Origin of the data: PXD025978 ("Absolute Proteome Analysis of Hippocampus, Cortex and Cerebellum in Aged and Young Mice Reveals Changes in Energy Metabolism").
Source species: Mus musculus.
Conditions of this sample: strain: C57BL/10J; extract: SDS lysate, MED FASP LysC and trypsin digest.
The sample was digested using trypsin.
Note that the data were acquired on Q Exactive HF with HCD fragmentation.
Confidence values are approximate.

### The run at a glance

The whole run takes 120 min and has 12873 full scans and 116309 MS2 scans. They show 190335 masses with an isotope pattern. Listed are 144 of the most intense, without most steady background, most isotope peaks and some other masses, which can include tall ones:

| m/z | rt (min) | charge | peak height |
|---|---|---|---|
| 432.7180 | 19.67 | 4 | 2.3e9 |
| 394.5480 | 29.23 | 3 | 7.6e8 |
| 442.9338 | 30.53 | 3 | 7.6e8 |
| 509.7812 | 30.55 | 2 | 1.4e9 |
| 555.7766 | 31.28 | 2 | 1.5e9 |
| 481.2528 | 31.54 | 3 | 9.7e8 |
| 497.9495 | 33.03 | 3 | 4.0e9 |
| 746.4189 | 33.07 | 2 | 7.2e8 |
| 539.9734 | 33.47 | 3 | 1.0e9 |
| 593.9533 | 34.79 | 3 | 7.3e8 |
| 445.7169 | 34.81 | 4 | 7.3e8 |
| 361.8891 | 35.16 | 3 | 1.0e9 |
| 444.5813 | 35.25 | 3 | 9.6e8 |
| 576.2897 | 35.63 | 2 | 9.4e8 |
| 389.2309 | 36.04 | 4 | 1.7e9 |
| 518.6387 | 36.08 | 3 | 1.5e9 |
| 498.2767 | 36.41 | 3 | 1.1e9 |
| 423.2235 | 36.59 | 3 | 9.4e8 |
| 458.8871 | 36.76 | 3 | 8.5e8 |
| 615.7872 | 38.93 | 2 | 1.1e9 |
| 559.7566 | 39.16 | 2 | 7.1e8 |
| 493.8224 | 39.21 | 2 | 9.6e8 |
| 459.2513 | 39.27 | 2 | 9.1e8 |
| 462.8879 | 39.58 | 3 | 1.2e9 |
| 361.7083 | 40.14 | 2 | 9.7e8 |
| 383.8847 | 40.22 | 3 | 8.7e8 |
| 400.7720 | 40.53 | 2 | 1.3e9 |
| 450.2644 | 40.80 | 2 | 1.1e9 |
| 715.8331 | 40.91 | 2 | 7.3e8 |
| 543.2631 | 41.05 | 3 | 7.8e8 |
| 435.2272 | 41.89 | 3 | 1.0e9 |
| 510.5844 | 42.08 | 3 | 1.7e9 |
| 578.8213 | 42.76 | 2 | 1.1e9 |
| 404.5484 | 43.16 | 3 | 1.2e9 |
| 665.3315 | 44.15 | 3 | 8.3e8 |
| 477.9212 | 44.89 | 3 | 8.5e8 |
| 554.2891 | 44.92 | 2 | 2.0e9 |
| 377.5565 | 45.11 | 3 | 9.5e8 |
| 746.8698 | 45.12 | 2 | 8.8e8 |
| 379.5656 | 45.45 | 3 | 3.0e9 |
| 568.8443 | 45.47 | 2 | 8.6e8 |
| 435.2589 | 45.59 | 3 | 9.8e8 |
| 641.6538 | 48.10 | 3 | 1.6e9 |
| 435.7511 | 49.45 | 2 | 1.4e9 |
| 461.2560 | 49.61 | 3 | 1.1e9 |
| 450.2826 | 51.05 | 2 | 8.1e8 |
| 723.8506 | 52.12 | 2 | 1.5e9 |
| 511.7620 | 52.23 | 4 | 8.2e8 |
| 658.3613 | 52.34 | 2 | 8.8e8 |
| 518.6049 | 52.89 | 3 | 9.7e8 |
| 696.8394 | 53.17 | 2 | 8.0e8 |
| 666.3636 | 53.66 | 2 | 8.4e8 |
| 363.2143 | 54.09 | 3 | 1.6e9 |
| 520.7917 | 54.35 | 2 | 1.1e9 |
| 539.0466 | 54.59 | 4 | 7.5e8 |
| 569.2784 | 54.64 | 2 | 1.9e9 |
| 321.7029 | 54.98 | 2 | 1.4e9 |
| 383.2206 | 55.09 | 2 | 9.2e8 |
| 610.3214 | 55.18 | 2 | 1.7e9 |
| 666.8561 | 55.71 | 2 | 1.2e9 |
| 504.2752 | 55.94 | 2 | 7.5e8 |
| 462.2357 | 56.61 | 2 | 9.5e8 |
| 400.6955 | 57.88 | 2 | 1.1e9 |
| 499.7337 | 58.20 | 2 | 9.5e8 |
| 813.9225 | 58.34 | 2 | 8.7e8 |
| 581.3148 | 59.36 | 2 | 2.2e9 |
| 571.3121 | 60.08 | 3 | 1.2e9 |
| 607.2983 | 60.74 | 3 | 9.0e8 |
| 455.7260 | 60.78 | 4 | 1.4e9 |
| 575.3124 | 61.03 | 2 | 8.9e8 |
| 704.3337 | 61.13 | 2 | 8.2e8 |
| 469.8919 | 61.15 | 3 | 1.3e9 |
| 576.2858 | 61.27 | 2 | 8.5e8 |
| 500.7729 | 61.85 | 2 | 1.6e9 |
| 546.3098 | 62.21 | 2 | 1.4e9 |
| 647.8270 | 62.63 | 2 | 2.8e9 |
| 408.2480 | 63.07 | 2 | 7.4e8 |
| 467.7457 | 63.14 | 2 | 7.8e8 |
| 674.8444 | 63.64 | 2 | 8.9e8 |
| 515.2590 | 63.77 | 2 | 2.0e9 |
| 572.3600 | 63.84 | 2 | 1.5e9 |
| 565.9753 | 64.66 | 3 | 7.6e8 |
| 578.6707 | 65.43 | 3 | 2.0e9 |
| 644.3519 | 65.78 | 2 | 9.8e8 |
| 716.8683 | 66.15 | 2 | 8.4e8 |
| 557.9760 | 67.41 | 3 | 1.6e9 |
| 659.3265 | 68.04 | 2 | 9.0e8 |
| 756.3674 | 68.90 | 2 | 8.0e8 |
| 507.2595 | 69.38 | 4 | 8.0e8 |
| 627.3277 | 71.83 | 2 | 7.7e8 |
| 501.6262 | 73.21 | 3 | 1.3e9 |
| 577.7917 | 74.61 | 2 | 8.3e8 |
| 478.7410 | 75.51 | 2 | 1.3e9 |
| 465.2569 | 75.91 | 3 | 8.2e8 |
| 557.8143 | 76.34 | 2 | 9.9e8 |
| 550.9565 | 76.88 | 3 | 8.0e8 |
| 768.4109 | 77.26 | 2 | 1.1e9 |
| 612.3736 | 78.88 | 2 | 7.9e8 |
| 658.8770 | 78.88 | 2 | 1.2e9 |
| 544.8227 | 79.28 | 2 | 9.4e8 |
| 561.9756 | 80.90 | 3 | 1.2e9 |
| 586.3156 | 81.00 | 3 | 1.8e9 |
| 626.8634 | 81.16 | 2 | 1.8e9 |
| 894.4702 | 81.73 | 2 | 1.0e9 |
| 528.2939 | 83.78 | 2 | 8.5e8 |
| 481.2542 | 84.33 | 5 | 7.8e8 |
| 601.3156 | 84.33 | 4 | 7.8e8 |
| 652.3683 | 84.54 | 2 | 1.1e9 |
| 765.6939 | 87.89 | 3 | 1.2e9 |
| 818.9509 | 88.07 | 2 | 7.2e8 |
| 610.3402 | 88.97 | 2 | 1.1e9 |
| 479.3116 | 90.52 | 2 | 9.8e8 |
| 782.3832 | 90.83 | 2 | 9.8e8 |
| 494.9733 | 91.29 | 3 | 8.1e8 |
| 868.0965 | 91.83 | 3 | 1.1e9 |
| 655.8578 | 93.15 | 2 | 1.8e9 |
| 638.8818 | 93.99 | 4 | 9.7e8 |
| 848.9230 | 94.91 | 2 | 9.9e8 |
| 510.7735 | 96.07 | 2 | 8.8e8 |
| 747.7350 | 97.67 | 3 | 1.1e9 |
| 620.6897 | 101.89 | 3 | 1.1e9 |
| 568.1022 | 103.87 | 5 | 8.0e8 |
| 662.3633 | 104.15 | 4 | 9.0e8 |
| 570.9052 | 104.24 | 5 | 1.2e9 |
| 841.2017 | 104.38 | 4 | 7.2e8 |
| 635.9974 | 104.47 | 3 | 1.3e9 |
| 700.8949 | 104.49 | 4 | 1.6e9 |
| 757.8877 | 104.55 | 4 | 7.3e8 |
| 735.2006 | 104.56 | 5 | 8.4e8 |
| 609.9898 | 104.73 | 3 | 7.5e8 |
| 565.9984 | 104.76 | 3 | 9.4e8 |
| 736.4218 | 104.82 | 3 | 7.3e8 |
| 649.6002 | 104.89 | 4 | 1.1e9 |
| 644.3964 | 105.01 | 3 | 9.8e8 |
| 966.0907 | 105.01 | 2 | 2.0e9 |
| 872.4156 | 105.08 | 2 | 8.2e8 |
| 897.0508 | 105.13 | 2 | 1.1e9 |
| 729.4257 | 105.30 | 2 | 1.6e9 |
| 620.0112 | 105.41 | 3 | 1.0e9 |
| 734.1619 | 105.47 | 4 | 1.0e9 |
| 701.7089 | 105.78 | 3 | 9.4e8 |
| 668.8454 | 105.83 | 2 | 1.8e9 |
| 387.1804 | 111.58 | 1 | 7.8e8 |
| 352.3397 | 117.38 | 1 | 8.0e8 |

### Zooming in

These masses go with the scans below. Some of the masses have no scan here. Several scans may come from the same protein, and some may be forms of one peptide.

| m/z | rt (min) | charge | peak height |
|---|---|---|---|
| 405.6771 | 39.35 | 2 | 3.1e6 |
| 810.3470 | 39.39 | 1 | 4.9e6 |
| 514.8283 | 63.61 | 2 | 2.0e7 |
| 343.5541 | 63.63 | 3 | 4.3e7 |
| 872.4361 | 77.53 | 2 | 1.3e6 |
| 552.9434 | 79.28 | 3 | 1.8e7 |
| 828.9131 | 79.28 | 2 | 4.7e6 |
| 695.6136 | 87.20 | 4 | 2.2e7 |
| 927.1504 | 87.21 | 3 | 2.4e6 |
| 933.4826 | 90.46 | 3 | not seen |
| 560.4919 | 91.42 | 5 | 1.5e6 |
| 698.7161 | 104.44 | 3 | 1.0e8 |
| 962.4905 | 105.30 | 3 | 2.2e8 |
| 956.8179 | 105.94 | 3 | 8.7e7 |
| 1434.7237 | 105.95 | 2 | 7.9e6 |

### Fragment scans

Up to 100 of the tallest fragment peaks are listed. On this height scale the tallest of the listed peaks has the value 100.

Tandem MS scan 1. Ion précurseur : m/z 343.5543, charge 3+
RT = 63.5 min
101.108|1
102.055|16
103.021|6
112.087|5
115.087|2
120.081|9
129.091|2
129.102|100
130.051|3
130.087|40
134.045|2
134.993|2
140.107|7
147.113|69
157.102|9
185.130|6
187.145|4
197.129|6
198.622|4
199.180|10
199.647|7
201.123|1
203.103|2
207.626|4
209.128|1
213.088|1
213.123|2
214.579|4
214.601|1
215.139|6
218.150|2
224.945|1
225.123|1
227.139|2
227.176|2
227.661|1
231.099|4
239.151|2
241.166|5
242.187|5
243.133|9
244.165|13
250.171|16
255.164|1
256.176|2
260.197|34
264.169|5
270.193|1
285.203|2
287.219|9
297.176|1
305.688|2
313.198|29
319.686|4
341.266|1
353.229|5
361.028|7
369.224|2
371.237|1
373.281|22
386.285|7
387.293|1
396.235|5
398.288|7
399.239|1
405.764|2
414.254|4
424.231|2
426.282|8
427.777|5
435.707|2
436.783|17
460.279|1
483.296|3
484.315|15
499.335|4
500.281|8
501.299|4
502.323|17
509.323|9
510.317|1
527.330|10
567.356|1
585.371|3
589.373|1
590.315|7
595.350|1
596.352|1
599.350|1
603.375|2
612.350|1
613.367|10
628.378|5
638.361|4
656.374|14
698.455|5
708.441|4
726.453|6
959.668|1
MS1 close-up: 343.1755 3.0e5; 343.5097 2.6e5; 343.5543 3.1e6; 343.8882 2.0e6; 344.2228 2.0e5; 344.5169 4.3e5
Identified fragments: {"101.108": "immonium K", "102.055": "immonium E", "112.087": "immonium R-NH3", "129.102": "a2", "130.087": "y1-NH3", "147.113": "y1", "157.102": "b3++", "187.145": "y3++", "197.129": "internal LT-H2O", "199.180": "internal LL-CO", "203.103": "internal TE-CO", "213.088": "internal TE-H2O", "215.139": "internal LT", "225.123": "internal EL-H2O", "227.176": "internal LL", "231.099": "internal TE", "242.187": "y2-H2O", "243.133": "internal EL", "255.164": "b5-H2O++", "256.176": "internal VR", "260.197": "y2", "264.169": "b5++", "270.193": "internal RL", "285.203": "a3", "313.198": "b3", "319.686": "b6-H2O++", "373.281": "y3", "398.288": "a4", "426.282": "b4", "427.777": "y7-H2O++", "436.783": "y7++", "484.315": "y4-H2O", "499.335": "a5", "500.281": "internal RLTE", "502.323": "y4", "509.323": "b5-H2O", "527.330": "b5", "603.375": "y5", "628.378": "a6", "638.361": "b6-H2O", "656.374": "b6"}
Peptide call: GVRLTELLK
ID confidence: 0.99
Protein: ATP synthase F(1) complex subunit alpha, mitochondrial (Atp5f1a, Q03265)

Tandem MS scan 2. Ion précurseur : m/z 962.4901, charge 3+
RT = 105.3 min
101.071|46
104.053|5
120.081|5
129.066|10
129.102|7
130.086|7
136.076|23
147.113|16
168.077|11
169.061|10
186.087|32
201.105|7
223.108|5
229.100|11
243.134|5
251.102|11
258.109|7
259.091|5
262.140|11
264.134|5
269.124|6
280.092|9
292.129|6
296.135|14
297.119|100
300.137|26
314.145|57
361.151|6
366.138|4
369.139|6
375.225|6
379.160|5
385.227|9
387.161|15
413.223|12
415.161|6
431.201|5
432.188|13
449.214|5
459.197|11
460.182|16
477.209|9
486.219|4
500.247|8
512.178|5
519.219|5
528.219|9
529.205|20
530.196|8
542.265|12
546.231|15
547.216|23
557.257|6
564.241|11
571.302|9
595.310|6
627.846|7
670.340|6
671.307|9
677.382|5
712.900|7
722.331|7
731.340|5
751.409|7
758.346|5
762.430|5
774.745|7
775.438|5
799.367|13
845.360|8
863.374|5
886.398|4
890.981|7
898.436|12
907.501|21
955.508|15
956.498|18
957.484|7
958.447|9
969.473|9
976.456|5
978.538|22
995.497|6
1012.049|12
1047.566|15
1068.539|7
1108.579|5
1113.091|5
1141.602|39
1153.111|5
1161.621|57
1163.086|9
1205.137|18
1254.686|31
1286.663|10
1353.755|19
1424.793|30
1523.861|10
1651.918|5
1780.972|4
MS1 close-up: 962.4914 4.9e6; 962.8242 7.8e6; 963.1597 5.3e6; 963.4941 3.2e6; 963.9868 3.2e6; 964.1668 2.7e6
Identified fragments: {"101.071": "a1", "104.053": "immonium M", "129.066": "internal AG", "129.102": "y1-H2O", "130.086": "y1-NH3", "136.076": "immonium Y", "147.113": "y1", "168.077": "b2-H2O", "169.061": "b2-NH3", "186.087": "b2", "201.105": "internal PM-CO", "223.108": "internal YS-CO", "229.100": "internal PM", "243.134": "internal IE", "251.102": "internal YS", "258.109": "internal EQ", "259.091": "internal EE", "262.140": "y2", "264.134": "internal QY-CO", "292.129": "internal QY", "296.135": "b3-H2O", "297.119": "b3-NH3", "300.137": "internal PMA", "314.145": "b3", "361.151": "internal QYS-H2O", "375.225": "y3", "379.160": "internal QYS", "413.223": "internal PMAI", "449.214": "a4", "459.197": "b4-H2O", "460.182": "b4-NH3", "477.209": "b4", "486.219": "internal EEQV", "542.265": "internal PMAIE", "546.231": "b5-H2O", "547.216": "b5-NH3", "564.241": "b5", "571.302": "y10++", "595.310": "y5", "627.846": "y11++", "671.307": "internal PMAIEE", "677.382": "y12++", "712.900": "y13++", "751.409": "y6", "762.430": "y14++", "845.360": "b8-H2O", "863.374": "b8", "890.981": "y16++", "907.501": "y8", "955.508": "y17++", "958.447": "b9-H2O", "976.456": "b9", "978.538": "y9", "1012.049": "y18++", "1047.566": "y19++", "1113.091": "y20++", "1141.602": "y10", "1153.111": "y21-NH3++", "1161.621": "y21++", "1205.137": "y22++", "1254.686": "y11", "1286.663": "y23++", "1353.755": "y12", "1424.793": "y13", "1523.861": "y14", "1651.918": "y15", "1780.972": "y16"}
Peptide call: QGQYSPMAIEEQVAVIYAGVRGYLDK
ID confidence: 0.99
Protein: ATP synthase F(1) complex subunit alpha, mitochondrial (Atp5f1a, Q03265)

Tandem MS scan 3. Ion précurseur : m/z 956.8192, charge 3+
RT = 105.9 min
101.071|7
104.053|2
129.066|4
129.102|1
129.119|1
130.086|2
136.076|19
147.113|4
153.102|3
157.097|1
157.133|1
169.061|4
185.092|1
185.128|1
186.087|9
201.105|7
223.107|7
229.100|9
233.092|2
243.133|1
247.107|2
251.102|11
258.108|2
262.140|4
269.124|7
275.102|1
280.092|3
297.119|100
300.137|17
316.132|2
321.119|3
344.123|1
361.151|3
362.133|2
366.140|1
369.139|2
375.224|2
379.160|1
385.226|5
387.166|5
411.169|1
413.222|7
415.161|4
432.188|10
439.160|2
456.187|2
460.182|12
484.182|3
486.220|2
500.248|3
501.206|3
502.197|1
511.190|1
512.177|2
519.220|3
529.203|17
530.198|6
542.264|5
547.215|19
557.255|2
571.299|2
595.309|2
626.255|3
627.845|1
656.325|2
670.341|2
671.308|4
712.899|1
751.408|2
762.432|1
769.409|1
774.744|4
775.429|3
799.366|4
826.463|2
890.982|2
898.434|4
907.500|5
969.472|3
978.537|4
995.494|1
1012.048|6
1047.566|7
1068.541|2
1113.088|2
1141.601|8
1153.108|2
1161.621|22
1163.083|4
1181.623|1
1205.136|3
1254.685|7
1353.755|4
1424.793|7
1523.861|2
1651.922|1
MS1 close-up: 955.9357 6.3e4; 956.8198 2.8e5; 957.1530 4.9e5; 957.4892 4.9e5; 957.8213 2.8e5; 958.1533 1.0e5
Compared with scan 2, this peptide measures about 17.01 Da lighter. Recurring here: that scan's y14++, y15, y16++, y18++, y19++, y20++, y21++ and y22++. Shifted by that mass: that scan's b5 to 547.215.
Identified fragments: {"101.071": "immonium Q", "104.053": "immonium M", "129.066": "internal AG", "129.102": "y1-H2O", "130.086": "y1-NH3", "136.076": "immonium Y", "147.113": "y1", "157.097": "internal GV", "157.133": "internal AI-CO", "169.061": "b2", "185.092": "internal SP", "185.128": "internal AI", "186.087": "internal GQ", "201.105": "internal PM-CO", "223.107": "internal YS-CO", "229.100": "internal PM", "233.092": "internal YS-H2O", "243.133": "internal IE", "251.102": "internal YS", "258.108": "internal EQ", "262.140": "y2", "269.124": "a3", "280.092": "b3-NH3", "297.119": "b3", "300.137": "internal PMA", "316.132": "internal SPM", "361.151": "internal QYS-H2O", "375.224": "y3", "379.160": "internal QYS", "413.222": "internal PMAI", "432.188": "a4", "460.182": "b4", "486.220": "internal EEQV", "519.220": "a5", "529.203": "b5-H2O", "542.264": "internal PMAIE", "547.215": "b5", "571.299": "y10++", "595.309": "y5", "626.255": "b6-H2O", "627.845": "y11++", "671.308": "internal PMAIEE", "712.899": "y13++", "751.408": "y6", "762.432": "y14++", "826.463": "y15++", "890.982": "y16++", "907.500": "y8", "978.537": "y9", "1012.048": "y18++", "1047.566": "y19++", "1113.088": "y20++", "1141.601": "y10", "1153.108": "y21-NH3++", "1161.621": "y21++", "1205.136": "y22++", "1254.685": "y11", "1353.755": "y12", "1424.793": "y13", "1523.861": "y14", "1651.922": "y15"}
Peptide call: [Gln->pyro-Glu]-QGQYSPMAIEEQVAVIYAGVRGYLDK
ID confidence: 0.99
Protein: ATP synthase F(1) complex subunit alpha, mitochondrial (Atp5f1a, Q03265)

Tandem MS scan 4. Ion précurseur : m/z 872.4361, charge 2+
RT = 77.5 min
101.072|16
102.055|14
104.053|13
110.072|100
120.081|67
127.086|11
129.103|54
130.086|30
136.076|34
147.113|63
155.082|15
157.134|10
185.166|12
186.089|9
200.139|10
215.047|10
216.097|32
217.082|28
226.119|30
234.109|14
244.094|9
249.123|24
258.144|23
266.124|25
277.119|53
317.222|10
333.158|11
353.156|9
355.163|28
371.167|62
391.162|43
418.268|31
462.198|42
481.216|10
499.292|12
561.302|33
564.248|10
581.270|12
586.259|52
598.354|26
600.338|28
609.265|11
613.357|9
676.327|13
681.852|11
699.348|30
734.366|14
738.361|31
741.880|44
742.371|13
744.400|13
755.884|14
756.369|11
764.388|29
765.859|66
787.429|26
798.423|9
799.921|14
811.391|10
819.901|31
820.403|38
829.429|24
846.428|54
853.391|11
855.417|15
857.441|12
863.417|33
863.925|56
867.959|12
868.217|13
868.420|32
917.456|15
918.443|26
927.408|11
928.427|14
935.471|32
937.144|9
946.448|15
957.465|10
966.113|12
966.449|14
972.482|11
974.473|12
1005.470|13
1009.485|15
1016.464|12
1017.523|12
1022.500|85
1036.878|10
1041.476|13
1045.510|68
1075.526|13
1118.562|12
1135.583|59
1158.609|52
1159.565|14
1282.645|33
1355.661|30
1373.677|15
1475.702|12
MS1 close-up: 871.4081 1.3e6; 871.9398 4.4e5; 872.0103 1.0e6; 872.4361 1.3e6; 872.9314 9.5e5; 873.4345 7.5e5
Identified fragments: {"101.072": "immonium Q", "102.055": "immonium E", "110.072": "immonium H", "120.081": "immonium F", "186.089": "internal NA", "216.097": "y2-H2O", "217.082": "y2-NH3", "234.109": "y2", "244.094": "internal EN", "249.123": "a2", "266.124": "internal QH", "277.119": "b2", "333.158": "internal NAF", "353.156": "y3-H2O", "371.167": "y3", "391.162": "b3", "462.198": "b4", "481.216": "y4-H2O", "581.270": "a5", "586.259": "y5", "609.265": "b5", "699.348": "y6", "734.366": "y13++", "755.884": "b13++", "798.423": "y7", "811.391": "b14-NH3++", "819.901": "b14++", "820.403": "b14++ 13C", "863.417": "parent-H2O++", "863.925": "parent-NH3++", "917.456": "y8-H2O", "918.443": "y8-NH3", "928.427": "b8-H2O", "935.471": "y8", "946.448": "b8", "1005.470": "y9-NH3", "1022.500": "y9", "1045.510": "b9", "1118.562": "y10-NH3", "1135.583": "y10", "1158.609": "b10", "1282.645": "y11", "1355.661": "b12-H2O", "1373.677": "b12"}
Peptide call: FENAFLSHVISQHQS
ID confidence: 0.90
Protein: ATP synthase F(1) complex subunit alpha, mitochondrial (Atp5f1a, Q03265)

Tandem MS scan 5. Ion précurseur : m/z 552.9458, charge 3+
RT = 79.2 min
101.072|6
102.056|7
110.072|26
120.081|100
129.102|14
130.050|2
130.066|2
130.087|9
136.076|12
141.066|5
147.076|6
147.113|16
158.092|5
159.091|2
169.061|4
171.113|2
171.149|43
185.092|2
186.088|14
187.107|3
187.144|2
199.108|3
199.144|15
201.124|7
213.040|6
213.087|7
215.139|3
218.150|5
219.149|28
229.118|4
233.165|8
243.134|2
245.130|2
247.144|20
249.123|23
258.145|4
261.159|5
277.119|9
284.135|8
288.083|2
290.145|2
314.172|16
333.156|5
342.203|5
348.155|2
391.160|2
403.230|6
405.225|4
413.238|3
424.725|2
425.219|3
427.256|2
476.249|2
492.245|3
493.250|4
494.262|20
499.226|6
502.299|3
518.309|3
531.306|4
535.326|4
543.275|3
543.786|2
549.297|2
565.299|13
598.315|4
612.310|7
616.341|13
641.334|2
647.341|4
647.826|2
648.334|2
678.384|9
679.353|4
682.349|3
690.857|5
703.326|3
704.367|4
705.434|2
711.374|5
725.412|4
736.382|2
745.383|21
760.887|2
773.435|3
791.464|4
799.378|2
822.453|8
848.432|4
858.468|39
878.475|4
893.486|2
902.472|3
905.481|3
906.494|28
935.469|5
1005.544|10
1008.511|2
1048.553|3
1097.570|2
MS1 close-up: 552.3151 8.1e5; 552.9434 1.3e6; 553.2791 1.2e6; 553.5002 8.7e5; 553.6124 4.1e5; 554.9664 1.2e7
Against scan 4, the neutral mass is about 87.04 Da lighter. Recurring here: that scan's b2 and b3. Shifted by that mass: that scan's y5 to 499.226 (y4 here), y6 to 612.310 (y5 here), y7 to 711.374 (y6 here), y8 to 848.432 (y7 here), y9 to 935.469 (y8 here).
Identified fragments: {"101.072": "immonium Q", "102.056": "immonium E", "110.072": "immonium H", "120.081": "immonium F", "130.050": "y1-NH3", "147.076": "y1", "249.123": "a2", "277.119": "b2", "284.135": "y2", "333.156": "internal NAF", "391.160": "b3", "424.725": "y7++", "499.226": "y4", "598.315": "y10++", "612.310": "y5", "690.857": "y12++", "711.374": "y6", "848.432": "y7", "935.469": "y8", "1048.553": "y9"}
Peptide call: FENAFLSHVISQHQ
ID confidence: 0.99
Protein: ATP synthase F(1) complex subunit alpha, mitochondrial (Atp5f1a, Q03265)

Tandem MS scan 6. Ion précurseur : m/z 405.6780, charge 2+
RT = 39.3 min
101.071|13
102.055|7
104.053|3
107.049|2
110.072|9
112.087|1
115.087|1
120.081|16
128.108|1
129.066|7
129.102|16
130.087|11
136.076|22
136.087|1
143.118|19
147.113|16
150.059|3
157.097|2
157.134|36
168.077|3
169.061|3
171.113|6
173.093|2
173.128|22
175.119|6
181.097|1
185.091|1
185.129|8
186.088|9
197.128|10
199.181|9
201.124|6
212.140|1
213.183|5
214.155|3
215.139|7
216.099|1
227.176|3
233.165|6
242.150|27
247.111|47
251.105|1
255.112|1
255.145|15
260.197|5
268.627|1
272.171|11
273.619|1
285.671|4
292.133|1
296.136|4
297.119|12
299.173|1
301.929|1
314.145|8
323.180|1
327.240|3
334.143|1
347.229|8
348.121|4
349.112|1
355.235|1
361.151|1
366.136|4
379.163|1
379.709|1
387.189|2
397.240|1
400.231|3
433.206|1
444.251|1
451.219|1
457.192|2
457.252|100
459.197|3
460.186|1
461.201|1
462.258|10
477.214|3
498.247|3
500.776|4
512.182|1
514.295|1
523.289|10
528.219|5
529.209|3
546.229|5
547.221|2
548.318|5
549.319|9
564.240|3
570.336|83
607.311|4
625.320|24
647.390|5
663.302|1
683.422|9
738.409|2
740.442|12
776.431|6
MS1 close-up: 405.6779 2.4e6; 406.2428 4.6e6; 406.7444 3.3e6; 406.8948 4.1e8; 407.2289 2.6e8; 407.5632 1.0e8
Relative to scan 2, this peptide measures about 2075.11 Da lighter. Recurring here: scan 2's b2, b3, b4 and b5.
Identified fragments: {"101.071": "a1", "104.053": "immonium M", "136.076": "immonium Y", "150.059": "y1", "168.077": "b2-H2O", "169.061": "b2-NH3", "186.088": "b2", "247.111": "y2", "296.136": "b3-H2O", "297.119": "b3-NH3", "314.145": "b3", "334.143": "y3", "459.197": "b4-H2O", "460.186": "b4-NH3", "477.214": "b4", "546.229": "b5-H2O", "547.221": "b5-NH3", "564.240": "b5"}
Peptide call: QGQYSPM
ID confidence: 0.95
Protein: ATP synthase F(1) complex subunit alpha, mitochondrial (Atp5f1a, Q03265)

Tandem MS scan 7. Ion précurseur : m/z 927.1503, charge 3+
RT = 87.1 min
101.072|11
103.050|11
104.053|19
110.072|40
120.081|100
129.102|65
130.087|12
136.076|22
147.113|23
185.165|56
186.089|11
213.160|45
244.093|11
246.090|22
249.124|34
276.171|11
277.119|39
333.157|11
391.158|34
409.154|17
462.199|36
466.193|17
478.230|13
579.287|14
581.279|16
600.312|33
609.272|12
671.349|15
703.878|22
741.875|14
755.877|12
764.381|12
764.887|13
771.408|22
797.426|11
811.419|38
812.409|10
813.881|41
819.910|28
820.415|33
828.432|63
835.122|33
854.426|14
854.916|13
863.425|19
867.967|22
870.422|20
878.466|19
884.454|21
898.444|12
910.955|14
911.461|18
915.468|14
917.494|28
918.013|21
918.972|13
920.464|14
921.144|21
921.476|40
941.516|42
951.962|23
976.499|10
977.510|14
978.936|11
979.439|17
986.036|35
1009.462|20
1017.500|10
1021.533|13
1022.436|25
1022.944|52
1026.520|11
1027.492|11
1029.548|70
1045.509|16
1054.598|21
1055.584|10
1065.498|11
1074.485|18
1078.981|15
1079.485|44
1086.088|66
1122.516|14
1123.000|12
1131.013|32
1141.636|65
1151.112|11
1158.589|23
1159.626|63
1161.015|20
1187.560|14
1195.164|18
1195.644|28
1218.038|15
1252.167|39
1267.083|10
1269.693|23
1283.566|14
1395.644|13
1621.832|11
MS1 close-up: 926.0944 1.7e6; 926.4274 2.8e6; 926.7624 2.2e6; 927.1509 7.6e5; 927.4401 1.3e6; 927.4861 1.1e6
Against scan 4, this peptide measures about 1035.57 Da heavier. Shared peaks include scan 4's b2, b3, b4, b5, b9, b10, b13++ and b14++. Shifted by that mass, divided by the ion's charge: scan 4's y2 to 1269.693 (y12 here), y5 to 1621.832 (y15 here), y13++ to 1252.167 (y23++ here).
Identified fragments: {"101.072": "immonium Q", "110.072": "immonium H", "120.081": "immonium F", "129.102": "y1-H2O", "130.087": "y1-NH3", "147.113": "y1", "185.165": "internal VI-CO", "186.089": "internal NA", "213.160": "internal VI", "244.093": "internal EN", "249.124": "a2", "277.119": "b2", "333.157": "internal NAF", "391.158": "b3", "462.199": "b4", "609.272": "b5", "703.878": "y13++", "755.877": "b13++", "771.408": "y7", "811.419": "y15++", "819.910": "b14++", "820.415": "b14++ 13C", "828.432": "y8", "854.426": "b15-H2O++", "854.916": "b15-NH3++", "863.425": "b15++", "867.967": "y16++", "910.955": "b16-H2O++", "911.461": "b16-NH3++", "917.494": "y17++", "921.144": "parent-H2O+++", "921.476": "parent-NH3+++", "941.516": "y9", "976.499": "b17++", "977.510": "y18-NH3++", "986.036": "y18++", "1027.492": "b9-H2O", "1029.548": "y19++", "1045.509": "b9", "1054.598": "y10", "1086.088": "y20++", "1141.636": "y11", "1151.112": "y21-NH3++", "1158.589": "b10", "1159.626": "y21++", "1252.167": "y23++", "1269.693": "y12", "1621.832": "y15"}
Peptide call: FENAFLSHVISQHQSLLGNIRSD[Dehydrated]GK
ID confidence: 0.65
Close rivals: FENAFLSHVISQHQSLLGNIRS[Dehydrated]DGK (0.20)
The site of the modification is ambiguous.
Protein: ATP synthase F(1) complex subunit alpha, mitochondrial (Atp5f1a, Q03265)

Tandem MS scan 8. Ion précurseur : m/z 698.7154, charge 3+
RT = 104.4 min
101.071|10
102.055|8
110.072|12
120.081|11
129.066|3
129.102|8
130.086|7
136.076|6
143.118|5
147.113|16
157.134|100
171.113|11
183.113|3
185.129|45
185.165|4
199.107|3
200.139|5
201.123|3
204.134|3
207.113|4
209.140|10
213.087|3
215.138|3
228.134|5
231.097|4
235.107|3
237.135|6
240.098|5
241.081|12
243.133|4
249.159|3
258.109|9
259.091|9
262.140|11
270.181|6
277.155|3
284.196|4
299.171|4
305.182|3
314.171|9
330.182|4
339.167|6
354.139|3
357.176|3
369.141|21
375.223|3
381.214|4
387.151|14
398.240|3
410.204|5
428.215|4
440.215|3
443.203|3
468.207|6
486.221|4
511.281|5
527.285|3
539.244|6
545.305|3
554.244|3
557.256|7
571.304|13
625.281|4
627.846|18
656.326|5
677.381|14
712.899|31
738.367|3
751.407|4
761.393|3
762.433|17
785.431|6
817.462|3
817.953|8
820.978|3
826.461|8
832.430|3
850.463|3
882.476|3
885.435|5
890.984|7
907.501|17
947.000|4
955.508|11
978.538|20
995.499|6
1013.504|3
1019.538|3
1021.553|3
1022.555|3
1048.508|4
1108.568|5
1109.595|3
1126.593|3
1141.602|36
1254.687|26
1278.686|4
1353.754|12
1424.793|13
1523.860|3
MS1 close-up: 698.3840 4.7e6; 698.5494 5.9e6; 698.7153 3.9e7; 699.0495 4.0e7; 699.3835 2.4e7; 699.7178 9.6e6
Relative to scan 2, the neutral mass is about 791.32 Da lighter. The peaks in common include scan 2's y12, y12++, y13, y13++, y14, y14++, y16++ and y17++. Shifted by that mass: that scan's b9 to 185.129 (b2 here).
Identified fragments: {"101.071": "immonium Q", "102.055": "immonium E", "129.066": "internal AG", "129.102": "y1-H2O", "130.086": "y1-NH3", "136.076": "immonium Y", "143.118": "internal VA-CO", "147.113": "y1", "157.134": "a2", "171.113": "internal VA", "185.129": "b2", "200.139": "internal QV-CO", "207.113": "internal YA-CO", "215.138": "internal IE-CO", "228.134": "internal QV", "231.097": "internal EE-CO", "235.107": "internal YA", "240.098": "internal EQ-H2O", "241.081": "internal EE-H2O", "243.133": "internal IE", "249.159": "internal IY-CO", "258.109": "internal EQ", "259.091": "internal EE", "262.140": "y2", "270.181": "internal VAV", "277.155": "internal IY", "284.196": "internal AVI", "299.171": "internal QVA", "314.171": "b3", "339.167": "internal EQV-H2O", "357.176": "internal EQV", "369.141": "internal EEQ-H2O", "375.223": "y3", "387.151": "internal EEQ", "398.240": "internal QVAV", "428.215": "internal EQVA", "486.221": "internal EEQV", "554.244": "b5-NH3", "571.304": "y10++", "627.846": "y11++", "677.381": "y12++", "712.899": "y13++", "751.407": "y6", "762.433": "y14++", "817.462": "y15-H2O++", "817.953": "y15-NH3++", "826.461": "y15++", "882.476": "y16-NH3++", "890.984": "y16++", "907.501": "y8", "947.000": "y17-NH3++", "955.508": "y17++", "978.538": "y9", "1141.602": "y10", "1254.687": "y11", "1353.754": "y12", "1424.793": "y13", "1523.860": "y14"}
Peptide call: AIEEQVAVIYAGVRGYLDK
ID confidence: 0.99
Protein: ATP synthase F(1) complex subunit alpha, mitochondrial (Atp5f1a, Q03265)

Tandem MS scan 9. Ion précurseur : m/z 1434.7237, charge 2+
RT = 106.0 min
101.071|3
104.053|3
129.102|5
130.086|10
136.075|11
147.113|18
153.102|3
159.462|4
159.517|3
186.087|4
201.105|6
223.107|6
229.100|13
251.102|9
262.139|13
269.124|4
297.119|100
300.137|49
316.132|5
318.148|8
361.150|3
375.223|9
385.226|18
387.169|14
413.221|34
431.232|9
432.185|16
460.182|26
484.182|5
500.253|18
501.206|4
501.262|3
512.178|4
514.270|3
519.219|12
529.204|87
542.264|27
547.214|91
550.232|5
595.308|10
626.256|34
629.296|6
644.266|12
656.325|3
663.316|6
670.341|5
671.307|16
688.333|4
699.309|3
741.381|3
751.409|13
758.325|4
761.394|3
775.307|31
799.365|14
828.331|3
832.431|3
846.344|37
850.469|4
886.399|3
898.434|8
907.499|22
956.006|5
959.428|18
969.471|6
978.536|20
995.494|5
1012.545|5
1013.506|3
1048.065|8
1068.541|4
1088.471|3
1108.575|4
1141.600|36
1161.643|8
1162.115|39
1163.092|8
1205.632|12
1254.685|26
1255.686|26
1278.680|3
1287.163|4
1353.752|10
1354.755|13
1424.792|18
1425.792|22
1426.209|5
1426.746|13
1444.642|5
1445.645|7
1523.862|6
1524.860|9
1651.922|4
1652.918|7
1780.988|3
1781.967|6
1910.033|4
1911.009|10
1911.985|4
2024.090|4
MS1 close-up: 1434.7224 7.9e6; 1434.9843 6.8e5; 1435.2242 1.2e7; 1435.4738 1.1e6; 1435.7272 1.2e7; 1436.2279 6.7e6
Same neutral mass as scan 3, in a different charge state and at about the same time. The peaks in common include that scan's y8, y9, y10, y11, y12, y13, y14 and y15.
Identified fragments: {"101.071": "immonium Q", "104.053": "immonium M", "129.102": "y1-H2O", "130.086": "y1-NH3", "136.075": "immonium Y", "147.113": "y1", "186.087": "internal GQ", "201.105": "internal PM-CO", "223.107": "internal YS-CO", "229.100": "internal PM", "251.102": "internal YS", "262.139": "y2", "269.124": "a3", "297.119": "b3", "300.137": "internal PMA", "316.132": "internal SPM", "375.223": "y3", "387.169": "internal SPMA", "413.221": "internal PMAI", "432.185": "a4", "460.182": "b4", "519.219": "a5", "529.204": "b5-H2O", "542.264": "internal PMAIE", "547.214": "b5", "595.308": "y5", "626.256": "b6-H2O", "644.266": "b6", "671.307": "internal PMAIEE", "751.409": "y6", "775.307": "b7", "828.331": "b8-H2O", "846.344": "b8", "907.499": "y8", "959.428": "b9", "978.536": "y9", "1088.471": "b10", "1141.600": "y10", "1254.685": "y11", "1255.686": "y11 13C", "1353.752": "y12", "1354.755": "y12 13C", "1424.792": "y13", "1425.792": "y13 13C", "1426.209": "parent-NH3++", "1444.642": "b13", "1445.645": "b13 13C", "1523.862": "y14", "1524.860": "y14 13C", "1651.922": "y15", "1652.918": "y15 13C"}
Peptide call: [Gln->pyro-Glu]-QGQYSPMAIEEQVAVIYAGVRGYLDK
ID confidence: 0.99
Protein: ATP synthase F(1) complex subunit alpha, mitochondrial (Atp5f1a, Q03265)

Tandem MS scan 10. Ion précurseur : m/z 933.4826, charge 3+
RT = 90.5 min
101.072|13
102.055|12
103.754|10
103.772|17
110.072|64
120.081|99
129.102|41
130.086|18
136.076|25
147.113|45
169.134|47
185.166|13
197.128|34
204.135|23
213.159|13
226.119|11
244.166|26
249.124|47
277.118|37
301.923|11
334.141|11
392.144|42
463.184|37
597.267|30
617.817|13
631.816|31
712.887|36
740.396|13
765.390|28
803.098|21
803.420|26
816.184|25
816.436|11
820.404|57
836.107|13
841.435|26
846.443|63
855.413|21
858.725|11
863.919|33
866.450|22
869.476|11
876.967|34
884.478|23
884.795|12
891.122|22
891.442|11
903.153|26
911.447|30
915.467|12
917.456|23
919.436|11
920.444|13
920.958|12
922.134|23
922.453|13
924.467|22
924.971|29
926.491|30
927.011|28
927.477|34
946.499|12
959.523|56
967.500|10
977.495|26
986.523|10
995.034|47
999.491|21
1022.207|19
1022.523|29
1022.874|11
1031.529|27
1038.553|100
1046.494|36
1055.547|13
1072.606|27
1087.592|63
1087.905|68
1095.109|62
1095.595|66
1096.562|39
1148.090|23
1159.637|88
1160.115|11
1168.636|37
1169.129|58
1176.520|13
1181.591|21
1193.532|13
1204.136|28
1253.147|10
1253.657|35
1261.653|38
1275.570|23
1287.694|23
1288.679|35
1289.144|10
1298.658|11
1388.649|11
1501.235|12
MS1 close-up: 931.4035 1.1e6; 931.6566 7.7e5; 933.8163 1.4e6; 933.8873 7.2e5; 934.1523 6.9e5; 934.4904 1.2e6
Identified fragments: {"101.072": "immonium Q", "102.055": "immonium E", "110.072": "immonium H", "120.081": "immonium F", "129.102": "y1-H2O", "130.086": "y1-NH3", "147.113": "y1", "185.166": "internal VI-CO", "204.135": "y2", "213.159": "internal VI", "249.124": "a2", "277.118": "b2", "334.141": "internal N[Deamidated]AF", "392.144": "b3", "463.184": "b4", "712.887": "y13++", "803.098": "y22+++", "820.404": "b14++", "846.443": "y8", "855.413": "b15-NH3++", "863.919": "b15++", "876.967": "y16++", "911.447": "b16-H2O++", "920.444": "b16++", "926.491": "y17++", "927.477": "parent-H2O+++", "959.523": "y9", "986.523": "y18-NH3++", "995.034": "y18++", "1038.553": "y19++", "1046.494": "b9", "1072.606": "y10", "1095.109": "y20++", "1159.637": "y11", "1160.115": "y21-NH3++", "1168.636": "y21++", "1169.129": "y21++ 13C", "1204.136": "y22++", "1253.147": "y23-NH3++", "1261.653": "y23++", "1287.694": "y12", "1289.144": "b23-H2O++"}
Peptide call: FEN[Deamidated]AFLSHVISQHQSLLGNIRSDGK
ID confidence: 0.99
Protein: ATP synthase F(1) complex subunit alpha, mitochondrial (Atp5f1a, Q03265)

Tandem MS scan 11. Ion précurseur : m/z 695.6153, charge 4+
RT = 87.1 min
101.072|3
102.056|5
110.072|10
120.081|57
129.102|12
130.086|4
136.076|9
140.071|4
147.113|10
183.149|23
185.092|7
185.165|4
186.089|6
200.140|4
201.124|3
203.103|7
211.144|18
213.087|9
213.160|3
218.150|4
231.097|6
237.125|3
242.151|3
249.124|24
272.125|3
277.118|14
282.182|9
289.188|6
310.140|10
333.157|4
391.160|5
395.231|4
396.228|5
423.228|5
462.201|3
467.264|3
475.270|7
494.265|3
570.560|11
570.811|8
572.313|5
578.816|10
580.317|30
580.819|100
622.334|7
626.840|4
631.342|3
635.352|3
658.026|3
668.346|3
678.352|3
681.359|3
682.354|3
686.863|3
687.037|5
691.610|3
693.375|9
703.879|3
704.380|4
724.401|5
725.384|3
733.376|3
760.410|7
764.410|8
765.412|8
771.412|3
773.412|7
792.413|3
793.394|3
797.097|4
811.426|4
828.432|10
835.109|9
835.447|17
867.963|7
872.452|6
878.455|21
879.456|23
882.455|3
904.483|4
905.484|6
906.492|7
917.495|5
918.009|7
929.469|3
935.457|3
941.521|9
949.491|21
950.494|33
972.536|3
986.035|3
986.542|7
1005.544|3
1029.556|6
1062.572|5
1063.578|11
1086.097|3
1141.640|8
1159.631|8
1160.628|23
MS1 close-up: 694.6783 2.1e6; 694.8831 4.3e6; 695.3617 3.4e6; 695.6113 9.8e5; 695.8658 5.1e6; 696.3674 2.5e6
Against scan 4, this peptide measures about 1035.57 Da heavier. Recurring here: that scan's b2, b3 and b4.
Identified fragments: {"101.072": "immonium Q", "102.056": "immonium E", "110.072": "immonium H", "120.081": "immonium F", "129.102": "y1-H2O", "130.086": "y1-NH3", "147.113": "y1", "249.124": "a2", "277.118": "b2", "333.157": "internal NAF", "391.160": "b3", "462.201": "b4", "626.840": "y12-NH3++", "635.352": "y12++", "678.352": "b12-H2O++", "703.879": "y13++", "704.380": "y13++ 13C", "724.401": "y20+++", "771.412": "y7", "773.412": "y21+++", "797.097": "y22+++", "811.426": "y15++", "828.432": "y8", "835.109": "y23+++", "835.447": "y23+++ 13C", "867.963": "y16++", "878.455": "b24+++", "917.495": "y17++", "941.521": "y9", "986.035": "y18++", "986.542": "y18++ 13C", "1029.556": "y19++", "1086.097": "y20++", "1141.640": "y11", "1159.631": "y21++"}
Peptide call: FENAFLSHVISQHQSLLGNIRSD[Dehydrated]GK
ID confidence: 0.65
Close rivals: FENAFLSHVISQHQSLLGNIRS[Dehydrated]DGK (0.20)
The site of the modification is ambiguous.
Protein: ATP synthase F(1) complex subunit alpha, mitochondrial (Atp5f1a, Q03265)

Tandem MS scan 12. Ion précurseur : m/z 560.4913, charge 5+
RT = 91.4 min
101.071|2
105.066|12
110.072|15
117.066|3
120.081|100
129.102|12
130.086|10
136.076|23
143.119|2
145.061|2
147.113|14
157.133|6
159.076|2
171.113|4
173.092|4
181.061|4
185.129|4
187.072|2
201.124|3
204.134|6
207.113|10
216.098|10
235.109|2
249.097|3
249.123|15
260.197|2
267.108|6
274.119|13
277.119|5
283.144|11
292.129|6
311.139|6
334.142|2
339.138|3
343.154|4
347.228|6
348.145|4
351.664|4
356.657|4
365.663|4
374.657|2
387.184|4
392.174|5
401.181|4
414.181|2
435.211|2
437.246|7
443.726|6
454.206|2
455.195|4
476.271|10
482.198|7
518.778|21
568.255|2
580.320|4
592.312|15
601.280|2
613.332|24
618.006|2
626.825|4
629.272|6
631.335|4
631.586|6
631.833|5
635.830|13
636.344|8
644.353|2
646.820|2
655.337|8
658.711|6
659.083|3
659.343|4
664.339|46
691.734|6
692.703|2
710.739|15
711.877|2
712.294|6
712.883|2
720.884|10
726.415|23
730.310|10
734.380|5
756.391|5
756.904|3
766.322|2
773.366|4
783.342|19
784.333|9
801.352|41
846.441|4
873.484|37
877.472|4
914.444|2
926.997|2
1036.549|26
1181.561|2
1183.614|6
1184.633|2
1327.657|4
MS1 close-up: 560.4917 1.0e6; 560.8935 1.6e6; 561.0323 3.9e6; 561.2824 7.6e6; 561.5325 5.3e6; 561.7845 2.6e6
Same neutral mass as scan 10, in a different charge state. A modification may sit on another residue here, which would move the fragments between the two sites. The peaks in common include scan 10's b2, y1, y2, y8 and y13++.
Identified fragments: {"101.071": "immonium Q", "110.072": "immonium H", "120.081": "immonium F", "129.102": "y1-H2O", "130.086": "y1-NH3", "147.113": "y1", "204.134": "y2", "249.123": "a2", "277.119": "b2", "482.198": "internal SQ[Deamidated]HQ", "580.320": "y11++", "644.353": "y12++", "712.883": "y13++", "846.441": "y8", "926.997": "y17++"}
Peptide call: FENAFLSHVISQ[Deamidated]HQSLLGNIRSDGK
ID confidence: 0.55
Close rivals: FEN[Deamidated]AFLSHVISQHQSLLGNIRSDGK (0.30); something else (0.15)
The site of the modification is ambiguous.
Protein: ATP synthase F(1) complex subunit alpha, mitochondrial (Atp5f1a, Q03265)

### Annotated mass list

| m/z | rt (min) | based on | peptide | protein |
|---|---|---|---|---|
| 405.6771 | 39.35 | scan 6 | QGQYSPM | Atp5f1a |
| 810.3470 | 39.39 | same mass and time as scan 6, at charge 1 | QGQYSPM | Atp5f1a |
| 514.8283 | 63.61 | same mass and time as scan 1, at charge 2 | GVRLTELLK | Atp5f1a |
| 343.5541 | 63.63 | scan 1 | GVRLTELLK | Atp5f1a |
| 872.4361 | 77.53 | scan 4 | FENAFLSHVISQHQS | Atp5f1a |
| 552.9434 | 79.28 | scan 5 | FENAFLSHVISQHQ | Atp5f1a |
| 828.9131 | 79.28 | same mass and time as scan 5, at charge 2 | FENAFLSHVISQHQ | Atp5f1a |
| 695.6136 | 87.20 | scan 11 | FENAFLSHVISQHQSLLGNIRSD[Dehydrated]GK (site uncertain) | Atp5f1a |
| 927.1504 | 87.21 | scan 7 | FENAFLSHVISQHQSLLGNIRSD[Dehydrated]GK (site uncertain) | Atp5f1a |
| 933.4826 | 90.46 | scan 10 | FEN[Deamidated]AFLSHVISQHQSLLGNIRSDGK | Atp5f1a |
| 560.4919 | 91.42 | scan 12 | FENAFLSHVISQ[Deamidated]HQSLLGNIRSDGK (site uncertain) | Atp5f1a |
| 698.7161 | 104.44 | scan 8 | AIEEQVAVIYAGVRGYLDK | Atp5f1a |
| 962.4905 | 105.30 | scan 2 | QGQYSPMAIEEQVAVIYAGVRGYLDK | Atp5f1a |
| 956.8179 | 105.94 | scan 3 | [Gln->pyro-Glu]-QGQYSPMAIEEQVAVIYAGVRGYLDK | Atp5f1a |
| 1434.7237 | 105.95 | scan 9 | [Gln->pyro-Glu]-QGQYSPMAIEEQVAVIYAGVRGYLDK | Atp5f1a |

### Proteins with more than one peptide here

- Scans 1, 2, 3, 4, 5, 6, 7, 8, 9, 10, 11 and 12: 7 peptides of ATP synthase F(1) complex subunit alpha, mitochondrial (Atp5f1a, Q03265). These scans cover residues 464-498 and 507-531 of its 553 residues.